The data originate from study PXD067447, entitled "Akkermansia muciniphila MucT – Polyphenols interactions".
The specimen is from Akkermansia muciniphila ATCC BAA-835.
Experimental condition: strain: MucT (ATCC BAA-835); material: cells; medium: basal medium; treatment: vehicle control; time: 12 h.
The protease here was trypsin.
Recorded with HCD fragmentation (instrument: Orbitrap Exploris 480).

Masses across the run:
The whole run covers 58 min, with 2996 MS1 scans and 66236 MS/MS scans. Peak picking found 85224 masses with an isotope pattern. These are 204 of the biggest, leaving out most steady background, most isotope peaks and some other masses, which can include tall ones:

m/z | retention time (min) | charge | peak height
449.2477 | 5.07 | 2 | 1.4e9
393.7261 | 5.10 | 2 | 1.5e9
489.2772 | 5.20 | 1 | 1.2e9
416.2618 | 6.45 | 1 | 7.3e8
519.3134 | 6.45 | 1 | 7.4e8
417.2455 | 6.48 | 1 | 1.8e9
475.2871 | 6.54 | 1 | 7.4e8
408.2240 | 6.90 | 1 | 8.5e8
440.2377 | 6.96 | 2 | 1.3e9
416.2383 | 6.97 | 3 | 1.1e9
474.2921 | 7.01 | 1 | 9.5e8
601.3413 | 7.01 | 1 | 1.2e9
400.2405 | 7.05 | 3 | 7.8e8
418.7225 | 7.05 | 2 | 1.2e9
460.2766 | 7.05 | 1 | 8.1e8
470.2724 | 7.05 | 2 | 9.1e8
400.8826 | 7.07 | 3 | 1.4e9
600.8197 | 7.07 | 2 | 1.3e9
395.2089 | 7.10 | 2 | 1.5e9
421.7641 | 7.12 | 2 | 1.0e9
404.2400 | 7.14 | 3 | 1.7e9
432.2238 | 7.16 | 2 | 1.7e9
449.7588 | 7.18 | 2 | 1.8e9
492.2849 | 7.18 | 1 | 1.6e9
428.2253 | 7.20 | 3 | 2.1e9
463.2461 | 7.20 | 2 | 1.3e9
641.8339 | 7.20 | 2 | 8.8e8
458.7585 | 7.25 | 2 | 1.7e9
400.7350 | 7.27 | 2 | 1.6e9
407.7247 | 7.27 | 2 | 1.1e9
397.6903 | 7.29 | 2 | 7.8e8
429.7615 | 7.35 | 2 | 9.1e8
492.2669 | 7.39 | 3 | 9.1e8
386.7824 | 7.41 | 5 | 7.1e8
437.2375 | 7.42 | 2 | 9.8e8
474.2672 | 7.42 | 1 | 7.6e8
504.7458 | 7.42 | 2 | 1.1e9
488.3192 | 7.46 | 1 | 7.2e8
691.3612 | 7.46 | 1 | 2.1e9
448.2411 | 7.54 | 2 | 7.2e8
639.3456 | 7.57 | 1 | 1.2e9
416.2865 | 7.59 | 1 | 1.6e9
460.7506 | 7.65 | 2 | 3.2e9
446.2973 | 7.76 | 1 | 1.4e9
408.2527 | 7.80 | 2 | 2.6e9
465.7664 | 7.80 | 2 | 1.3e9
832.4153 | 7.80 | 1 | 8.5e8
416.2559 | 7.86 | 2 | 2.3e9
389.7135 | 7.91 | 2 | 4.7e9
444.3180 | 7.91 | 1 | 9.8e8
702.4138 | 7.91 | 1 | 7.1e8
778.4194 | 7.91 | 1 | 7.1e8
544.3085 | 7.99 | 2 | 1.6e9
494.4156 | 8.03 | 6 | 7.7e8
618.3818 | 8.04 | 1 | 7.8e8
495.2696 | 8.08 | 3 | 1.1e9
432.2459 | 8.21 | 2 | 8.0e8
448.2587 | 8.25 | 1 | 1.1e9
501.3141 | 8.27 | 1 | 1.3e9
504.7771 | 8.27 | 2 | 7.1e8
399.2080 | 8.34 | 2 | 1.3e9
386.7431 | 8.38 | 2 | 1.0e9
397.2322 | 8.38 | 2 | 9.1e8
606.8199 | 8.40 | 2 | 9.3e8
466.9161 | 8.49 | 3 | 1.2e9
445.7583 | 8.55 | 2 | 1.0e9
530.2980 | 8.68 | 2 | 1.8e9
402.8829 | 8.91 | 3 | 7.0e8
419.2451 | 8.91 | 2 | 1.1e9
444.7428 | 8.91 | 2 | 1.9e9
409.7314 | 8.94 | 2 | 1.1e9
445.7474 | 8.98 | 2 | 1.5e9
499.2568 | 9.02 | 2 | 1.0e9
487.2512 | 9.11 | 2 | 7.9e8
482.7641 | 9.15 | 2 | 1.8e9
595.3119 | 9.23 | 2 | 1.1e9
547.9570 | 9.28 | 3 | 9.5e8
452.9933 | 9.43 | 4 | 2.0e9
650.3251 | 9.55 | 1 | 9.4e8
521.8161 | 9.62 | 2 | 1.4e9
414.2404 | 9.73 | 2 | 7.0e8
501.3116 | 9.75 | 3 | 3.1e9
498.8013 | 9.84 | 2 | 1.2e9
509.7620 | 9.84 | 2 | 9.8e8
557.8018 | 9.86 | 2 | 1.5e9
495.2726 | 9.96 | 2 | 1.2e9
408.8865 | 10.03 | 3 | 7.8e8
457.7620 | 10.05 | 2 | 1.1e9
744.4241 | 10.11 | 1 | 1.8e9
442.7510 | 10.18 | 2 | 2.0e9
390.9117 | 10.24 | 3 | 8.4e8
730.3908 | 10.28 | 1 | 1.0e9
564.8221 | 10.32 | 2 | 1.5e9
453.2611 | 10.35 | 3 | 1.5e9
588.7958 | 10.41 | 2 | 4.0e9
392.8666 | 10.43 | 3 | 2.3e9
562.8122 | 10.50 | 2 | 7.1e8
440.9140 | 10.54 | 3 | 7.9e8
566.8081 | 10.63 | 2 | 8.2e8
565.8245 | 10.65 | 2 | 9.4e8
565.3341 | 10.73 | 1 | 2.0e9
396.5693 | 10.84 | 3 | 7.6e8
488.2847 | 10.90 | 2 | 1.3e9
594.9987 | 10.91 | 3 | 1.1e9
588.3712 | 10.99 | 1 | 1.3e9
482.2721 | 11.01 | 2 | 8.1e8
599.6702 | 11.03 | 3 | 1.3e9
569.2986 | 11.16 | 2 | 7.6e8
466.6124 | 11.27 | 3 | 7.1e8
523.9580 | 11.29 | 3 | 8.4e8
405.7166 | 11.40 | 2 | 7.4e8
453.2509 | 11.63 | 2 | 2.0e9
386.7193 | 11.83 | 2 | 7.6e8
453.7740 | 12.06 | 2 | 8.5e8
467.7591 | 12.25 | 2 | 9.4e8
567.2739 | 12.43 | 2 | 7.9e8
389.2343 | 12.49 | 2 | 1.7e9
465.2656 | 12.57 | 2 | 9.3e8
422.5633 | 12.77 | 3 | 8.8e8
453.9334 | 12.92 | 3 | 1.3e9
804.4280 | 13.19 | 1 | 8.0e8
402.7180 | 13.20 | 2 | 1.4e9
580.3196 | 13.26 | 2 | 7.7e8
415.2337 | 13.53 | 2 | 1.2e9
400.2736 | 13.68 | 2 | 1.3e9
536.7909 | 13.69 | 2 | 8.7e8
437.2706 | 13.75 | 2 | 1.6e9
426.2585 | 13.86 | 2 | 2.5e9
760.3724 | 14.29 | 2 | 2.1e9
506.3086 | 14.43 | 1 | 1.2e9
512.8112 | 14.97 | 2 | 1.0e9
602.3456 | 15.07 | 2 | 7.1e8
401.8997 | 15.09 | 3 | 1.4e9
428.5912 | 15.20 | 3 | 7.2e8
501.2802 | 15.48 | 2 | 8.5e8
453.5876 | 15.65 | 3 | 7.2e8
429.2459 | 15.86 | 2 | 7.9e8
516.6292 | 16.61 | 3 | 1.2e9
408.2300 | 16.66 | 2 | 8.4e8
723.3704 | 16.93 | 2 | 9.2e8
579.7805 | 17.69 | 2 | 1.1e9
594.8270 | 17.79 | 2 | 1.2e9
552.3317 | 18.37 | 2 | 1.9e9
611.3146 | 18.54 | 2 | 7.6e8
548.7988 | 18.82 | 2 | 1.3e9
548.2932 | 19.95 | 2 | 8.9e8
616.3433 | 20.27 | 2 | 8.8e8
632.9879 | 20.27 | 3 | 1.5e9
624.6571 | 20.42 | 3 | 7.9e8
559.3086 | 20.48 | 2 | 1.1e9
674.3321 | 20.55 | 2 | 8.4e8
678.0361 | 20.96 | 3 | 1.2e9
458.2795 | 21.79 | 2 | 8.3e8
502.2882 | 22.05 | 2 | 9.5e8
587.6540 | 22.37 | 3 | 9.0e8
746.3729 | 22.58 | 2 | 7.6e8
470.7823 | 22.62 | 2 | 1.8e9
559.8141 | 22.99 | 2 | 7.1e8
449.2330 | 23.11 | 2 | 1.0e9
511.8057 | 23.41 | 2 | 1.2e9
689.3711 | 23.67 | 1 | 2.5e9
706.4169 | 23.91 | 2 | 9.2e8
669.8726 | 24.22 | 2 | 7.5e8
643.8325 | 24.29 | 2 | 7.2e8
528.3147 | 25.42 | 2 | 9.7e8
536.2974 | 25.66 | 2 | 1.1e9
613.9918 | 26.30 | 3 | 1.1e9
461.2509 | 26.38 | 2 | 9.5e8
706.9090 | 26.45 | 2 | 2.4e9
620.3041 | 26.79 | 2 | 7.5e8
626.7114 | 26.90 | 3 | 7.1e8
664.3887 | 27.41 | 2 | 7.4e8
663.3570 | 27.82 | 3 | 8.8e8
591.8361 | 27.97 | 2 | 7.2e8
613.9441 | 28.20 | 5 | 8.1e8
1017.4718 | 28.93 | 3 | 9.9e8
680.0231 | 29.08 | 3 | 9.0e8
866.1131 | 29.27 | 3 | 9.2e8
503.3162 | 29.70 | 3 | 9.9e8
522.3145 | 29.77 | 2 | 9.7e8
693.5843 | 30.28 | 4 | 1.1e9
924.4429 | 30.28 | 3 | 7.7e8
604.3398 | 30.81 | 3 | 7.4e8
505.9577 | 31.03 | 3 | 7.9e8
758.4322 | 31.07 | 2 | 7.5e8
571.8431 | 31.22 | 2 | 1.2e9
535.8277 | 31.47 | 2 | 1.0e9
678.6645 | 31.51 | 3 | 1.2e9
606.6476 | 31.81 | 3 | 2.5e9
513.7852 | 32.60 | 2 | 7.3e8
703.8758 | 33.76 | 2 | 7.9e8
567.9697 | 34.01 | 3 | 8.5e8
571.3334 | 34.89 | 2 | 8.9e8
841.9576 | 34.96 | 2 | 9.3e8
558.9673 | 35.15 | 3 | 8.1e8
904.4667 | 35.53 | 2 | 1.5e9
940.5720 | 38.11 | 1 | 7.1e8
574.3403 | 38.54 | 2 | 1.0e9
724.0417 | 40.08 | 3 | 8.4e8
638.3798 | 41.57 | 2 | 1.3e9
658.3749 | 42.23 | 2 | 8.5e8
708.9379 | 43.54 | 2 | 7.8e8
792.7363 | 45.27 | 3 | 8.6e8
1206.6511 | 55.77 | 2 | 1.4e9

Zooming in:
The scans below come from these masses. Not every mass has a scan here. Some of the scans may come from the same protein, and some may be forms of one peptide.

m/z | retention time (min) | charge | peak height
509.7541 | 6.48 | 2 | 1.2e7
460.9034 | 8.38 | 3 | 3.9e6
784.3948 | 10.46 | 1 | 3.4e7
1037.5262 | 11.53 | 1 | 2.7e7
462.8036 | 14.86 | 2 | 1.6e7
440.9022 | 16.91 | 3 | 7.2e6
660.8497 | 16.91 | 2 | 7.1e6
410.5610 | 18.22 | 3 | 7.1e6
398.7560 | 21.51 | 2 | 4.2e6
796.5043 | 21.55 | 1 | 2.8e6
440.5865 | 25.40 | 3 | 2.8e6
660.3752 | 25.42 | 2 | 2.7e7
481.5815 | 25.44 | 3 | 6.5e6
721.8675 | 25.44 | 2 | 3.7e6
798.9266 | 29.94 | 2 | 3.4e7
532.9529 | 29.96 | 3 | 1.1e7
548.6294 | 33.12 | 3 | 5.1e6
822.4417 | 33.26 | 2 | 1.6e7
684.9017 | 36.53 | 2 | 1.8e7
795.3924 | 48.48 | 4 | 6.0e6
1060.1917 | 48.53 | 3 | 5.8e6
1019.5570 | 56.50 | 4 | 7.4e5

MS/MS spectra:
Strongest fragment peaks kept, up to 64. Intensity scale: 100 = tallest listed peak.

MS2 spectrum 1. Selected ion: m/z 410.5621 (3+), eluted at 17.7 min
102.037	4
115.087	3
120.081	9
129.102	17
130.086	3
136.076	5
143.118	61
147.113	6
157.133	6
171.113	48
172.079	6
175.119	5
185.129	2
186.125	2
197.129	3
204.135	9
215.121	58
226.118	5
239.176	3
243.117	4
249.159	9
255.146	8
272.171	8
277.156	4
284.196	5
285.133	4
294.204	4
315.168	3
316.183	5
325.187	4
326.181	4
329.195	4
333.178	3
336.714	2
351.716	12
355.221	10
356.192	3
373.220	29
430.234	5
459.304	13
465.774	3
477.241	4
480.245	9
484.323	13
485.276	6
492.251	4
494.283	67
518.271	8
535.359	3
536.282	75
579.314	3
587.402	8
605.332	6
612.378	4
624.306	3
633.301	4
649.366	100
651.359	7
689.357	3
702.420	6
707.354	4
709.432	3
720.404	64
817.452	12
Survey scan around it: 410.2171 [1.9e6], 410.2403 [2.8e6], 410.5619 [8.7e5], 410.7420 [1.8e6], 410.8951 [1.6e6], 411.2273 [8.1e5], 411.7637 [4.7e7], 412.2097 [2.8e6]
Best match: no confident match
A peptide near this m/z would explain some peaks: VALYTPR, 2+, precursor 410.24. Ions: b2 171.113, y1 175.119, y2 272.171, b3 284.196, y3 373.220, y4 536.282, y5 649.366, y6 720.404

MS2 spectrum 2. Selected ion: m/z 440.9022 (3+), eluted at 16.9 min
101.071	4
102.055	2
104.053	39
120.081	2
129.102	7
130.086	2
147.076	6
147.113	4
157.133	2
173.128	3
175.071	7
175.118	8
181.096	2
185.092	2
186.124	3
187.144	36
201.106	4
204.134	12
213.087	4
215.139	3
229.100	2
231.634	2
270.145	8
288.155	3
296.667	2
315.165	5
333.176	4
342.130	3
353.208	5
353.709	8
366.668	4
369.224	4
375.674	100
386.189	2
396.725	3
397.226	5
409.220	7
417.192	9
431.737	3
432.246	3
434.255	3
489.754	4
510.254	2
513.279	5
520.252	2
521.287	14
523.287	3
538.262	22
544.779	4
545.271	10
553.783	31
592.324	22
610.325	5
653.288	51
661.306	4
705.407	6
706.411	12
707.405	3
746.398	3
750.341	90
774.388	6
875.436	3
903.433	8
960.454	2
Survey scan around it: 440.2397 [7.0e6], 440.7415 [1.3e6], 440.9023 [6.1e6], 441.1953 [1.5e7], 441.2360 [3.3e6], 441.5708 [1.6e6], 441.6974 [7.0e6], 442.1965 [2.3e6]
Best match: TIQDRNFIEGK
Estimated confidence: 99%
Could also be: none
Fragment assignments:
* 101.071 = imm Q
* 102.055 = imm E
* 120.081 = imm F
* 129.102 = y1-H2O
* 130.086 = y1-NH3
* 147.113 = y1
* 186.124 = y2-H2O
* 187.144 = a2
* 204.134 = y2
* 215.139 = b2
* 315.165 = y3-H2O
* 333.176 = y3
* 489.754 = y8 2+
* 544.779 = y9-H2O 2+
* 545.271 = y9-NH3 2+
* 553.783 = y9 2+
* 610.325 = y10 2+
* 875.436 = b7
Probably co-isolated: MPDEFSR, 2+, precursor 441.19. Ions: y1 175.118, b2 229.100, y3 409.220, y4 538.262, y5 653.288, y6 750.341

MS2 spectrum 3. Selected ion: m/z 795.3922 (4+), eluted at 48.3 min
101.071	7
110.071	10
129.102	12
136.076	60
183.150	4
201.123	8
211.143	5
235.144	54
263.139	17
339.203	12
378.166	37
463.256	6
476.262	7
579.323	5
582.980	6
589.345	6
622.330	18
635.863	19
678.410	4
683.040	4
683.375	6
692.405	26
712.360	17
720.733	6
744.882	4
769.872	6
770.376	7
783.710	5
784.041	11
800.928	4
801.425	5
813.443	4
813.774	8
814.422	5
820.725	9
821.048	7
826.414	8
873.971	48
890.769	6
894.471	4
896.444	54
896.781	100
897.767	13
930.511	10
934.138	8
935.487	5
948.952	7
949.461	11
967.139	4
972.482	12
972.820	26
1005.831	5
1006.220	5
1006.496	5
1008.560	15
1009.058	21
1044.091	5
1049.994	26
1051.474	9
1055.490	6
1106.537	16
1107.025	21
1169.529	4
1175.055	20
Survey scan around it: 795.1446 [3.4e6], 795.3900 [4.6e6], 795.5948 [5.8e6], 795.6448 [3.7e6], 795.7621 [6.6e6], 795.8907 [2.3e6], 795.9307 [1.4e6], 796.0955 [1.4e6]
Best match: YVDIPLQHISDNMLDAMQRVTDGNYIR with an M+1 precursor
Estimated confidence: 90%
Could also be: none
Fragment assignments:
* 101.071 = imm Q
* 110.071 = imm H
* 136.076 = imm Y
* 183.150 = int(IP-CO)
* 201.123 = int(IS)
* 211.143 = int(IP)
* 235.144 = a2
* 263.139 = b2
* 339.203 = int(PLQ)
* 378.166 = b3
* 476.262 = int(PLQH)
* 589.345 = int(PLQHI)
* 622.330 = y5
* 683.375 = b6-H2O
* 712.360 = y12 2+
* 769.872 = y13 2+
* 770.376 = y13 2+ 13C
* 783.710 = y20 3+
* 784.041 = y20 3+ 13C
* 826.414 = y14 2+
* 896.444 = y23 3+
* 896.781 = y23 3+ 13C
* 934.138 = y24 3+
* 948.952 = y16 2+
* 949.461 = y16 2+ 13C
* 972.482 = y25 3+
* 972.820 = y25 3+ 13C
* 1049.994 = y18 2+
* 1106.537 = y19 2+
* 1175.055 = y20 2+

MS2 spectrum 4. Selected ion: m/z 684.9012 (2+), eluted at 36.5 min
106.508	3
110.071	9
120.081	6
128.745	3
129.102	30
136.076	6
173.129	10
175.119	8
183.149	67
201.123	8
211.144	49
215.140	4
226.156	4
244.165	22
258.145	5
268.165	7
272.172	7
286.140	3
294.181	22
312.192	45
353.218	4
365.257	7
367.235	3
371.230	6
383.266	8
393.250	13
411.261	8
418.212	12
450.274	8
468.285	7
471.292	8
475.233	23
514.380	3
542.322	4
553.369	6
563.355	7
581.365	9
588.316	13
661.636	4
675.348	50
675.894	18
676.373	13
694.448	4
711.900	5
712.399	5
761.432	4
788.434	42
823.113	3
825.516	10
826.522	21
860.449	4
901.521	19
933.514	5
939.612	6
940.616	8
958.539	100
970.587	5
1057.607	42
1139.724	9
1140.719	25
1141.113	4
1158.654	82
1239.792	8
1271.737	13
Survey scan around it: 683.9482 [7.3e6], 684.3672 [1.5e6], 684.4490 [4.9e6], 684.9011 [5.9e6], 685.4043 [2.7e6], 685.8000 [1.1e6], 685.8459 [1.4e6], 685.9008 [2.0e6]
Best match: PLTVGLISLGC(+71.04)PK
Estimated confidence: 90%
Could also be: none
Fragment assignments:
* 129.102 = y1-H2O
* 173.129 = int(TV-CO)
* 183.149 = a2
* 201.123 = int(TV)
* 211.144 = b2
* 215.140 = int(LT)
* 226.156 = y2-H2O
* 244.165 = y2
* 258.145 = int(TVG)
* 294.181 = b3-H2O
* 312.192 = b3
* 371.230 = int(LTVG)
* 383.266 = a4
* 393.250 = b4-H2O
* 411.261 = b4
* 418.212 = y3
* 450.274 = b5-H2O
* 468.285 = b5
* 475.233 = y4
* 553.369 = a6
* 563.355 = b6-H2O
* 581.365 = b6
* 588.316 = y5
* 675.348 = y6
* 675.894 = precursor-H2O 2+
* 694.448 = b7
* 788.434 = y7
* 901.521 = y8
* 958.539 = y9
* 1057.607 = y10
* 1158.654 = y11
* 1271.737 = y12

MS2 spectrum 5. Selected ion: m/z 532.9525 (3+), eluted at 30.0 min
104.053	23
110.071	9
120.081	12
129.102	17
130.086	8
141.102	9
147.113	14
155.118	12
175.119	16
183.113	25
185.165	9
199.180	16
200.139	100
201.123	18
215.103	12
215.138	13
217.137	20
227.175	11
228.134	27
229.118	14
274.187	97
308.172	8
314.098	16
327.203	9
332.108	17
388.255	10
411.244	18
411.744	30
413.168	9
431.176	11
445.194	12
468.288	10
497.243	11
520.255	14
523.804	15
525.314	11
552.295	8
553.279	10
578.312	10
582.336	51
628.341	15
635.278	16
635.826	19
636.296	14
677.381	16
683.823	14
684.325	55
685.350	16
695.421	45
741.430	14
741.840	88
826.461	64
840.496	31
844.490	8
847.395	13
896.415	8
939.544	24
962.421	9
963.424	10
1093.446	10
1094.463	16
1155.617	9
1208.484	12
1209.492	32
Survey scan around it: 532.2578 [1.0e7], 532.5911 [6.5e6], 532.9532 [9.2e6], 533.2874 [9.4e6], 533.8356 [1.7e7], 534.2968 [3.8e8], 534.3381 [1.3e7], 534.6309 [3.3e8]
Best match: NLVDSEIMIGHLQK
Estimated confidence: 99%
Could also be: none
Fragment assignments:
* 104.053 = imm M
* 110.071 = imm H
* 129.102 = y1-H2O
* 130.086 = y1-NH3
* 147.113 = y1
* 200.139 = a2
* 228.134 = b2
* 308.172 = int(IGH)
* 314.098 = int(DSE-H2O)
* 327.203 = b3
* 332.108 = int(DSE)
* 388.255 = y3
* 431.176 = int(VDSE)
* 445.194 = int(DSEI)
* 525.314 = y4
* 578.312 = y10 2+
* 582.336 = y5
* 635.826 = y11 2+
* 695.421 = y6
* 826.461 = y7
* 939.544 = y8
* 1155.617 = y10

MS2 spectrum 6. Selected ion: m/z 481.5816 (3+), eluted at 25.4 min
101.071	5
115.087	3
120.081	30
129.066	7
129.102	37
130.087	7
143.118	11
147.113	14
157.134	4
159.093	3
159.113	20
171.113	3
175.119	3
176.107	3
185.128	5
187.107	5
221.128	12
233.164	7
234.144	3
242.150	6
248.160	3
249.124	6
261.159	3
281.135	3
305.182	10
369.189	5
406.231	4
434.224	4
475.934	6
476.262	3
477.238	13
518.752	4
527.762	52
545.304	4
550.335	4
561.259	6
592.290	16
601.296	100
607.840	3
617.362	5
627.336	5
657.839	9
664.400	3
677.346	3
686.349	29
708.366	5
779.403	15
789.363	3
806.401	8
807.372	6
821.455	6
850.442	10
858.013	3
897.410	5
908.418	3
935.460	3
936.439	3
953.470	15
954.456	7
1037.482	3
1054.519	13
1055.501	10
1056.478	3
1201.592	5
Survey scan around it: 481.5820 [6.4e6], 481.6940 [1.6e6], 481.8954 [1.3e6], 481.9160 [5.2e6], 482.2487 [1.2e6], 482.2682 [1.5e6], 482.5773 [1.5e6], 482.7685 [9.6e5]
Best match: AGIFTFSREEGTK
Estimated confidence: 99%
Could also be: none
Fragment assignments:
* 101.071 = a2
* 120.081 = imm F
* 129.066 = b2
* 129.102 = y1-H2O
* 130.087 = y1-NH3
* 143.118 = int(GI-CO)
* 147.113 = y1
* 171.113 = int(GI)
* 221.128 = int(FT-CO)
* 233.164 = int(IF-CO)
* 242.150 = b3
* 248.160 = y2
* 249.124 = int(FT)
* 261.159 = int(IF)
* 305.182 = y3
* 434.224 = y4
* 477.238 = y8 2+
* 518.752 = y9-H2O 2+
* 527.762 = y9 2+
* 592.290 = y10-H2O 2+
* 601.296 = y10 2+
* 657.839 = y11 2+
* 677.346 = y12-H2O 2+
* 686.349 = y12 2+
* 806.401 = y7
* 935.460 = y8-H2O
* 936.439 = y8-NH3
* 953.470 = y8
* 1037.482 = y9-NH3
* 1054.519 = y9
* 1201.592 = y10

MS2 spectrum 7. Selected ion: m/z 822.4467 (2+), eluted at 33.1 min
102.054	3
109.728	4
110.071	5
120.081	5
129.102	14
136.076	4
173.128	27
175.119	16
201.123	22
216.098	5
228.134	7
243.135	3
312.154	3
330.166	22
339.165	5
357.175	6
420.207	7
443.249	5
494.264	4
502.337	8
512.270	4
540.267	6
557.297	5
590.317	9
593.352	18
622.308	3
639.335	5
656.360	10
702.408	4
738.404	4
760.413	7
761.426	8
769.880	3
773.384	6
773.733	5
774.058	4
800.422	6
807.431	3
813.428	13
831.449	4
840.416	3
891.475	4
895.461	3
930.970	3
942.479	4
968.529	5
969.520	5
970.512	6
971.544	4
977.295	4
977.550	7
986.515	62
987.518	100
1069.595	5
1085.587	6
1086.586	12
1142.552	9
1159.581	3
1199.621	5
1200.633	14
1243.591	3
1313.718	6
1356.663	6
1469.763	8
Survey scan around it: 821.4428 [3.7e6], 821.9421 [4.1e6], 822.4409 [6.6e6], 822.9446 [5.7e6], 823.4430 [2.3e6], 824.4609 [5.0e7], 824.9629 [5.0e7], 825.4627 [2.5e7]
Best match: SQQDVVREAETLIR
Estimated confidence: 90%
Could also be: none
Fragment assignments:
* 102.054 = imm E
* 175.119 = y1
* 216.098 = b2
* 502.337 = y4
* 593.352 = y10 2+
* 622.308 = b11 2+
* 702.408 = y6
* 813.428 = b7
* 831.449 = y7
* 942.479 = b8
* 970.512 = y8-NH3
* 1069.595 = y9-NH3
* 1142.552 = b10
* 1243.591 = b11
* 1356.663 = b12
* 1469.763 = b13
Probably co-isolated: SLELNVPEGIGLSGEK, 2+, precursor 821.44. Ions: b2 201.123, b3 330.166, y4 420.207, b4 443.249, b5 557.297, y6 590.317, b6 656.360, y10 986.515, y11 1085.587, y12 1199.621

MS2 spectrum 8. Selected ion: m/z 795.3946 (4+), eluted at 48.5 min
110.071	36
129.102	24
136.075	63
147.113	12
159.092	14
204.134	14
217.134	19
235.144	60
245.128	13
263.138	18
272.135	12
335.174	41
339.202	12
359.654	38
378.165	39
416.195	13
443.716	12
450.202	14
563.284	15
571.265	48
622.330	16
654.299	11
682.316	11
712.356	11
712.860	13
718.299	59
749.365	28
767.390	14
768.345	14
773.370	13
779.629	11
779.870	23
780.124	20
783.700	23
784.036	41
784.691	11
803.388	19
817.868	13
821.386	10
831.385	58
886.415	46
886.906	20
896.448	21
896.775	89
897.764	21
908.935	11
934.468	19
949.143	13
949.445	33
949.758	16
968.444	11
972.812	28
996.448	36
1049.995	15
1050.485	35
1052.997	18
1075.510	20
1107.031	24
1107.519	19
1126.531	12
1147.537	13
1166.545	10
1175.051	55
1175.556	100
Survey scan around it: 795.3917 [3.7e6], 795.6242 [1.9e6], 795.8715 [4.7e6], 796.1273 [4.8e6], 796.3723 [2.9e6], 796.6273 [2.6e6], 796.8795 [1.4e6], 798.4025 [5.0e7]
Best match: YVDIPLQHISDNMLDAMQRVTDGDYIR
Estimated confidence: 85%
Could also be: another sequence or form, probability 15%
Fragment assignments:
* 110.071 = imm H
* 136.075 = imm Y
* 235.144 = a2
* 245.128 = b2-H2O
* 263.138 = b2
* 378.165 = b3
* 712.860 = y12 2+
* 784.036 = y20 3+
* 821.386 = y7-H2O
* 896.775 = y23 3+
* 934.468 = y24 3+
* 949.445 = y16 2+
* 972.812 = y25 3+
* 1050.485 = y18 2+
* 1107.031 = y19 2+
* 1166.545 = y20-H2O 2+
* 1175.556 = y20 2+

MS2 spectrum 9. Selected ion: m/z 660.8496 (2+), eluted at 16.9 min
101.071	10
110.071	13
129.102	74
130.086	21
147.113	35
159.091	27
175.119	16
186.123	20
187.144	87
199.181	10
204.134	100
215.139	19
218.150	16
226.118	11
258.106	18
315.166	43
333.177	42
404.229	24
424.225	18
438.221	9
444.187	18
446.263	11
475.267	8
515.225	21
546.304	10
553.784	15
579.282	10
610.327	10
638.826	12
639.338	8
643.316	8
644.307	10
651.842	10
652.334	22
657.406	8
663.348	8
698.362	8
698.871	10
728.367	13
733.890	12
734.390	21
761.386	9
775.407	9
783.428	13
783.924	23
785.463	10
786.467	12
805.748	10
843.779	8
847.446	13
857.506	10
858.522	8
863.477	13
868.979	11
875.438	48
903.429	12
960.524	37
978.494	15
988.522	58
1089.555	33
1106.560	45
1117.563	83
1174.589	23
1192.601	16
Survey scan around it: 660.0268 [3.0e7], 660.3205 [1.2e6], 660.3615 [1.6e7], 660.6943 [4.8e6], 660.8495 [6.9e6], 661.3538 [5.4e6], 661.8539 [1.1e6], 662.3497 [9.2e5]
The same neutral mass as scan 2, in a different charge state and at about the same time. The peaks in common include that scan's b2, b7, y1, y2, y3, y9 2+ and y10 2+.
Best match: TIQDRNFIEGK
Estimated confidence: 99%
Could also be: none
Fragment assignments:
* 101.071 = imm Q
* 129.102 = y1-H2O
* 130.086 = y1-NH3
* 147.113 = y1
* 186.123 = y2-H2O
* 187.144 = a2
* 204.134 = y2
* 215.139 = b2
* 315.166 = y3-H2O
* 333.177 = y3
* 438.221 = b7 2+
* 446.263 = y4
* 553.784 = y9 2+
* 579.282 = b10-NH3 2+
* 610.327 = y10 2+
* 651.842 = precursor-H2O 2+
* 652.334 = precursor-NH3 2+
* 728.367 = b6
* 847.446 = a7
* 863.477 = y7
* 875.438 = b7
* 960.524 = a8
* 978.494 = y8
* 988.522 = b8
* 1106.560 = y9
* 1117.563 = b9
* 1174.589 = b10

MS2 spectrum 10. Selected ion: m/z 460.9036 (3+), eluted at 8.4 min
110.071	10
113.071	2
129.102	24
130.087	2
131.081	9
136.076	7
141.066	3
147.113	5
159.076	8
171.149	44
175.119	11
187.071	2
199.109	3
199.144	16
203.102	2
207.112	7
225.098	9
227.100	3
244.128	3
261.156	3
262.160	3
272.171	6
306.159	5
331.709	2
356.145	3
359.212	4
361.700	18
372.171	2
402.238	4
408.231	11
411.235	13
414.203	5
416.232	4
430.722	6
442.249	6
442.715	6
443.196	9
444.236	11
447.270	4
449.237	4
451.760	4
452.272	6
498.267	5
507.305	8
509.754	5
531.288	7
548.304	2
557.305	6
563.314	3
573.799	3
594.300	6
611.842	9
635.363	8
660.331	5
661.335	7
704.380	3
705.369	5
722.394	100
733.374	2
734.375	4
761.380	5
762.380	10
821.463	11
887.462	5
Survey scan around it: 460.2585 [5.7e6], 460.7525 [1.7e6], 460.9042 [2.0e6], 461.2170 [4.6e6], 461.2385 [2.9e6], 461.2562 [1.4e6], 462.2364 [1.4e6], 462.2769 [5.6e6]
Best match: AYKMPNQVHHR
Estimated confidence: 90%
Could also be: none
Fragment assignments:
* 110.071 = imm H
* 136.076 = imm Y
* 175.119 = y1
* 207.112 = a2
* 444.236 = y7 2+
* 449.237 = y3
* 509.754 = y8 2+
* 531.288 = y4-NH3
* 548.304 = y4
* 573.799 = y9 2+
* 887.462 = y7
Probably co-isolated: VVSQFRGK, 2+, precursor 460.77. Ions: y1 147.113, b2 199.144, y4 507.305, y5 635.363, y6 722.394, y7 821.463

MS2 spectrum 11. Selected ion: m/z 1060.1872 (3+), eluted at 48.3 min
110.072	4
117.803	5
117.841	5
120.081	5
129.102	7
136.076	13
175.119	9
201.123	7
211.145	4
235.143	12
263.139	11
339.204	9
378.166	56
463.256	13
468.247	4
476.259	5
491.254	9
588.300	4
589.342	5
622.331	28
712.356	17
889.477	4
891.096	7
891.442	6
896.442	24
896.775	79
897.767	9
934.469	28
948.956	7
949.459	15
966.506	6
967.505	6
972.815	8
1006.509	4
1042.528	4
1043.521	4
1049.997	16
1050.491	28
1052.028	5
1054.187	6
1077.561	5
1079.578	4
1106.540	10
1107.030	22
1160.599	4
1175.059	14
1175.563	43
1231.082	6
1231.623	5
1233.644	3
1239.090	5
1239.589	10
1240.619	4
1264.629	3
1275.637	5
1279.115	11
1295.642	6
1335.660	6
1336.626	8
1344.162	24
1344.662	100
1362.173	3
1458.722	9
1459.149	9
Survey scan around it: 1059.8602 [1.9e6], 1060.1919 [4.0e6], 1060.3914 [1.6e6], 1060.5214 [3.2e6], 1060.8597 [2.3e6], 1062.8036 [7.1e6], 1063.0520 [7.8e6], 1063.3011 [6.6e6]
Best match: YVDIPLQHISDNMLDAMQRVTDGNYIR with an M+1 precursor
Estimated confidence: 80%
Could also be: YVDIPLQHISDNMLDAMQRVTDGDYIR, probability 5%
Fragment assignments (best match):
* 110.072 = imm H
* 136.076 = imm Y
* 175.119 = y1
* 235.143 = a2
* 263.139 = b2
* 339.204 = int(PLQ)
* 378.166 = b3
* 463.256 = a4
* 476.259 = int(PLQH)
* 491.254 = b4
* 588.300 = b5
* 589.342 = int(PLQHI)
* 622.331 = y5
* 712.356 = y12 2+
* 948.956 = y16 2+
* 949.459 = b8-NH3
* 966.506 = b8
* 967.505 = b8 13C
* 1049.997 = y18 2+
* 1050.491 = y18 2+ 13C
* 1054.187 = precursor-NH3 3+
* 1079.578 = b9
* 1106.540 = y19 2+
* 1175.059 = y20 2+
* 1175.563 = y20 2+ 13C
* 1239.090 = y21 2+
* 1239.589 = y21 2+ 13C
* 1264.629 = b11-NH3
* 1295.642 = y22 2+
* 1335.660 = y11-NH3
* 1344.162 = y23 2+
* 1344.662 = y23 2+ 13C

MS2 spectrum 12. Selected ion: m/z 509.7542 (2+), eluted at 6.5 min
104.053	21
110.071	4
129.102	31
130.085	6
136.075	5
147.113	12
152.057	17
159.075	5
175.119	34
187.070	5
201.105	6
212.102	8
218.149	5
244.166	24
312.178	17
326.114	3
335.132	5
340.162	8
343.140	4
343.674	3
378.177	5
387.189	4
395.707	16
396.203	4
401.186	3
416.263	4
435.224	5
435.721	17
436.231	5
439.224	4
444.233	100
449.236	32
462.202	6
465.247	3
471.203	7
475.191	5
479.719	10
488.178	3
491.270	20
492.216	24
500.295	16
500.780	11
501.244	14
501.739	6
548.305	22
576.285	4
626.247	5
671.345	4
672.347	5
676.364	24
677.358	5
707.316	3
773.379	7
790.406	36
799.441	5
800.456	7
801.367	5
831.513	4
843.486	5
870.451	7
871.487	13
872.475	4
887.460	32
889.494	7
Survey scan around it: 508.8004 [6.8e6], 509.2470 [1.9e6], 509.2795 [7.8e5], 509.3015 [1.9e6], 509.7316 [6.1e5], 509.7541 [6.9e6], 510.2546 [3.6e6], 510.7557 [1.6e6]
Compared with scan 10, this peptide measures about 362.20 Da lighter. Shared peaks include that scan's y1, y3, y4, y7 and y7 2+.
Best match: MPNQVHHR
Estimated confidence: 99%
Could also be: none
Fragment assignments:
* 104.053 = imm M
* 110.071 = imm H
* 175.119 = y1
* 201.105 = a2
* 212.102 = int(PN)
* 312.178 = y2
* 326.114 = b3-NH3
* 340.162 = int(PNQ)
* 343.140 = b3
* 395.707 = y6 2+
* 435.721 = y7-NH3 2+
* 444.233 = y7 2+
* 449.236 = y3
* 471.203 = b4
* 501.244 = precursor-NH3 2+
* 548.305 = y4
* 576.285 = int(PNQVH)
* 676.364 = y5
* 773.379 = y6-NH3
* 790.406 = y6
* 887.460 = y7

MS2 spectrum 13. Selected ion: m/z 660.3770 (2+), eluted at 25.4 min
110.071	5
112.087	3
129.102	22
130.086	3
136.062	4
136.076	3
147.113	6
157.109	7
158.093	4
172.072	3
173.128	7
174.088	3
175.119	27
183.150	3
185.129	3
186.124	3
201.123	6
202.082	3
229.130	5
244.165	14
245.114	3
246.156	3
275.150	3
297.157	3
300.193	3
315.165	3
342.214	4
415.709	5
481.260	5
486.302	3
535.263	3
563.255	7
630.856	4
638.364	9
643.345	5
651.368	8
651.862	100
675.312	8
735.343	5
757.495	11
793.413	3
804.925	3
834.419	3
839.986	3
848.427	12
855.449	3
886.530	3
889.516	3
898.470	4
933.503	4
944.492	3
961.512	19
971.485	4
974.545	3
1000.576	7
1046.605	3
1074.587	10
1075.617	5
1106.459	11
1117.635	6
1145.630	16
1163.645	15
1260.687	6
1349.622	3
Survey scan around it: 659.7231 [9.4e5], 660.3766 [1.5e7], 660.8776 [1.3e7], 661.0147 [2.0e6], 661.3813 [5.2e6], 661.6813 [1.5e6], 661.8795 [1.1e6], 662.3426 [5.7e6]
Best match: RYNEATLLLAR
Estimated confidence: 99%
Could also be: none
Fragment assignments:
* 112.087 = imm R-NH3
* 136.076 = imm Y
* 157.109 = y1-H2O
* 158.093 = y1-NH3
* 175.119 = y1
* 185.129 = int(LA)
* 229.130 = y2-NH3
* 246.156 = y2
* 342.214 = y3-NH3
* 415.709 = b7-H2O 2+
* 481.260 = b8 2+
* 535.263 = a4
* 563.255 = b4
* 651.368 = precursor-H2O 2+
* 651.862 = precursor-NH3 2+
* 735.343 = b6
* 757.495 = y7
* 848.427 = b7
* 886.530 = y8
* 944.492 = b8-NH3
* 961.512 = b8
* 1000.576 = y9
* 1046.605 = a9
* 1074.587 = b9
* 1117.635 = a10
* 1145.630 = b10
* 1163.645 = y10

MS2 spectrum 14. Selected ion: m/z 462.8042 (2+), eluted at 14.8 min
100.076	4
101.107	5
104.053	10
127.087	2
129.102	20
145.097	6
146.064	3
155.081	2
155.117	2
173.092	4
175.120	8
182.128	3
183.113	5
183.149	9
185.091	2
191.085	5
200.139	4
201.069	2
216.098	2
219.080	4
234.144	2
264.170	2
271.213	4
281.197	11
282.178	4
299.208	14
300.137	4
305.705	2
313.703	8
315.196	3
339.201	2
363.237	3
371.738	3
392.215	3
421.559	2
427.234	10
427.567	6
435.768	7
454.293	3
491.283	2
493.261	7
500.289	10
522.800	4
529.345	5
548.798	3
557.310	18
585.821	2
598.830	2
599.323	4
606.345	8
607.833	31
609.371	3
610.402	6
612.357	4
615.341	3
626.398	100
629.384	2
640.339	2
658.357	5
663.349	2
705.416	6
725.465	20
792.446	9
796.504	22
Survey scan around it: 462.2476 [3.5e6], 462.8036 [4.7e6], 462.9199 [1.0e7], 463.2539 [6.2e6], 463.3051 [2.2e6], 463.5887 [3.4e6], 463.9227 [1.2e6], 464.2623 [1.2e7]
Best match: KAVPGIAIR
Estimated confidence: 99%
Could also be: none
Fragment assignments:
* 101.107 = a1
* 127.087 = int(PG-CO)
* 155.081 = int(PG)
* 175.120 = y1
* 182.128 = b2-H2O
* 183.113 = b2-NH3
* 200.139 = b2
* 271.213 = a3
* 281.197 = b3-H2O
* 282.178 = b3-NH3
* 299.208 = b3
* 313.703 = y6 2+
* 339.201 = int(PGIA)
* 363.237 = y7 2+
* 454.293 = precursor-NH3 2+
* 529.345 = y5
* 609.371 = y6-NH3
* 626.398 = y6
* 725.465 = y7
* 796.504 = y8

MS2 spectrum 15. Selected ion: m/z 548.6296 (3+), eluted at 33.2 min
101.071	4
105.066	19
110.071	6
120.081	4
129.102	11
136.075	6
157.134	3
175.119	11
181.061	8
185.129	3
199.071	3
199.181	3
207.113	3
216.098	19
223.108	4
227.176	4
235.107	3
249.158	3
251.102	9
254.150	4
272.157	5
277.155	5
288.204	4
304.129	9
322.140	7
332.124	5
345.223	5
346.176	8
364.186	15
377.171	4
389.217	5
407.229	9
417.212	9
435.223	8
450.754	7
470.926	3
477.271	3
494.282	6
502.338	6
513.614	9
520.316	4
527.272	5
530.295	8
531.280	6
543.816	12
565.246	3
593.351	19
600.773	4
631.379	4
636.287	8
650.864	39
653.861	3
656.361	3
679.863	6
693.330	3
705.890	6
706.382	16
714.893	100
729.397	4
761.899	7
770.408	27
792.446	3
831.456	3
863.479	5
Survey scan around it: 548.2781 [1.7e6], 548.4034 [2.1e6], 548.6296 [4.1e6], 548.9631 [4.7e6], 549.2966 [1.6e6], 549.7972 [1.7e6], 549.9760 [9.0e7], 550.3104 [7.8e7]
The same neutral mass as scan 7, in a different charge state and at about the same time. The peaks in common include scan 7's b2, y1, y4, y7 and y10 2+.
Best match: SQQDVVREAETLIR
Estimated confidence: 99%
Could also be: none
Fragment assignments:
* 101.071 = imm Q
* 175.119 = y1
* 199.071 = b2-NH3
* 199.181 = int(LI-CO)
* 216.098 = b2
* 227.176 = int(LI)
* 288.204 = y2
* 407.229 = y7-H2O 2+
* 494.282 = y8 2+
* 502.338 = y4
* 543.816 = y9 2+
* 593.351 = y10 2+
* 631.379 = y5
* 650.864 = y11 2+
* 705.890 = y12-H2O 2+
* 706.382 = y12-NH3 2+
* 714.893 = y12 2+
* 770.408 = y13-NH3 2+
* 831.456 = y7

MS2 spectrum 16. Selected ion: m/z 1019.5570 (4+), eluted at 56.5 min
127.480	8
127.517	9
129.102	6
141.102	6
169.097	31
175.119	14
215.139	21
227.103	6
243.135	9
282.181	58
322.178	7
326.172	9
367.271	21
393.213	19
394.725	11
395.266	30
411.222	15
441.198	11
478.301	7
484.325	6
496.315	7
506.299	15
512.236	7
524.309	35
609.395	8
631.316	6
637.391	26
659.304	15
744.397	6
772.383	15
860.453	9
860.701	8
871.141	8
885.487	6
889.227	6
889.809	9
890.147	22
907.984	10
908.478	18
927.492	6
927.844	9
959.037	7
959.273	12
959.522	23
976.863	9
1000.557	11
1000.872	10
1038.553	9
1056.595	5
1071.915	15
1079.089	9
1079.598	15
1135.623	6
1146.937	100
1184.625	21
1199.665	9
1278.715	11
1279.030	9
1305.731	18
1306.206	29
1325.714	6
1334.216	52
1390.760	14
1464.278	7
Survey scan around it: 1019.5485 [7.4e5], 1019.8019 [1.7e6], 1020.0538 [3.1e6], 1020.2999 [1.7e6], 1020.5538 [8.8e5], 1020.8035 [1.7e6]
Best match: ELPALLPEVDAFIGPDQITKLPEIITQVMDRTIQDR
Estimated confidence: 90%
Could also be: none
Fragment assignments:
* 141.102 = int(PA-CO)
* 169.097 = int(PA)
* 175.119 = y1
* 215.139 = a2
* 227.103 = int(PE)
* 243.135 = b2
* 282.181 = int(LPA)
* 322.178 = b3-H2O
* 326.172 = int(PEV)
* 393.213 = b4-H2O
* 394.725 = y6 2+
* 395.266 = int(LPAL)
* 411.222 = b4
* 441.198 = int(PEVD)
* 496.315 = a5
* 506.299 = b5-H2O
* 512.236 = int(PEVDA)
* 524.309 = b5
* 609.395 = a6
* 631.316 = y10 2+
* 637.391 = b6
* 659.304 = int(PEVDAF)
* 889.809 = y23 3+
* 890.147 = y23 3+ 13C
* 907.984 = y15 2+
* 908.478 = y15 2+ 13C
* 927.492 = y24 3+
* 1038.553 = y27 3+
* 1079.089 = y18 2+
* 1079.598 = y18 2+ 13C
* 1135.623 = y19 2+
* 1146.937 = y30 3+
* 1184.625 = y31 3+
* 1199.665 = y20 2+
* 1325.714 = y23-NH3 2+
* 1334.216 = y23 2+
* 1390.760 = y24 2+
* 1464.278 = y25 2+

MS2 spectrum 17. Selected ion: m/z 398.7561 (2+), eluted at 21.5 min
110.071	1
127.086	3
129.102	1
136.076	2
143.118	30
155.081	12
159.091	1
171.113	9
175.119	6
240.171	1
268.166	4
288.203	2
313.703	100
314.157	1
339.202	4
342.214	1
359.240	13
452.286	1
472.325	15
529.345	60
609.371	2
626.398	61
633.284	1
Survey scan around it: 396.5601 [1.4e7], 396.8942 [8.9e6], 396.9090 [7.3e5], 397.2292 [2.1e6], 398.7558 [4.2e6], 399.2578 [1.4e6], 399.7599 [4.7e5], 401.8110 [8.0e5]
Against scan 14, this peptide measures about 128.10 Da lighter. Recurring here: scan 14's y1, y5, y6 and y6 2+. Shifted by that mass: scan 14's b3 to 171.113 (b2 here).
Best match: AVPGIAIR
Estimated confidence: 95%
Could also be: none
Fragment assignments:
* 127.086 = int(PG-CO)
* 143.118 = a2
* 155.081 = int(PG)
* 171.113 = b2
* 175.119 = y1
* 240.171 = a3
* 268.166 = b3
* 288.203 = y2
* 313.703 = y6 2+
* 339.202 = int(PGIA)
* 342.214 = y3-NH3
* 359.240 = y3
* 452.286 = int(PGIAI)
* 472.325 = y4
* 529.345 = y5
* 609.371 = y6-NH3
* 626.398 = y6

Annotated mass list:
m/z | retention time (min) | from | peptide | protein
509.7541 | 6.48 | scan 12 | MPNQVHHR | rimO
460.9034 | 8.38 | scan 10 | AYKMPNQVHHR | rimO
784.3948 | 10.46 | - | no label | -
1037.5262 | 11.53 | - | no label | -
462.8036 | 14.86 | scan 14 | KAVPGIAIR | rimO
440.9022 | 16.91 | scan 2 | TIQDRNFIEGK | rimO
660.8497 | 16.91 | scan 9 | TIQDRNFIEGK | rimO
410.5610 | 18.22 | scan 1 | no label | -
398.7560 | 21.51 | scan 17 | AVPGIAIR | rimO
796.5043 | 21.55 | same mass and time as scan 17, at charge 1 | AVPGIAIR | rimO
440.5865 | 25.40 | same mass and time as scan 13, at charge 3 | RYNEATLLLAR | rimO
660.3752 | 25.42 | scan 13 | RYNEATLLLAR | rimO
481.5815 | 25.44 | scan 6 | AGIFTFSREEGTK | rimO
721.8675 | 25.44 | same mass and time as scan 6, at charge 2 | AGIFTFSREEGTK | rimO
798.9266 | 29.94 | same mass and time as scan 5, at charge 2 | NLVDSEIMIGHLQK | rimO
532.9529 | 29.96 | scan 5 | NLVDSEIMIGHLQK | rimO
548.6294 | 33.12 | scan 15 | SQQDVVREAETLIR | rimO
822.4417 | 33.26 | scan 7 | SQQDVVREAETLIR | rimO
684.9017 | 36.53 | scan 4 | PLTVGLISLGC(+71.04)PK | rimO
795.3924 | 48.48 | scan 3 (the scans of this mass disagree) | YVDIPLQHISDNMLDAMQRVTDGNYIR with an M+1 precursor | rimO
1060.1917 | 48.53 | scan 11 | YVDIPLQHISDNMLDAMQRVTDGNYIR with an M+1 precursor (uncertain) | rimO, if the peptide is right
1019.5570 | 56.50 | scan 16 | ELPALLPEVDAFIGPDQITKLPEIITQVMDRTIQDR | rimO

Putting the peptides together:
- Scans 2, 3, 4, 5, 6, 7, 8, 9, 10, 12, 13, 14, 15, 16 and 17: 13 peptides of Ribosomal protein uS12 methylthiotransferase RimO (rimO, B2ULZ9). These scans cover residues 2-28, 93-134, 182-195, 278-304, 312-320, 350-373 and 378-388 of its 452 residues. 1 of the peptides could also come from a close relative. Scan 11 may belong here too.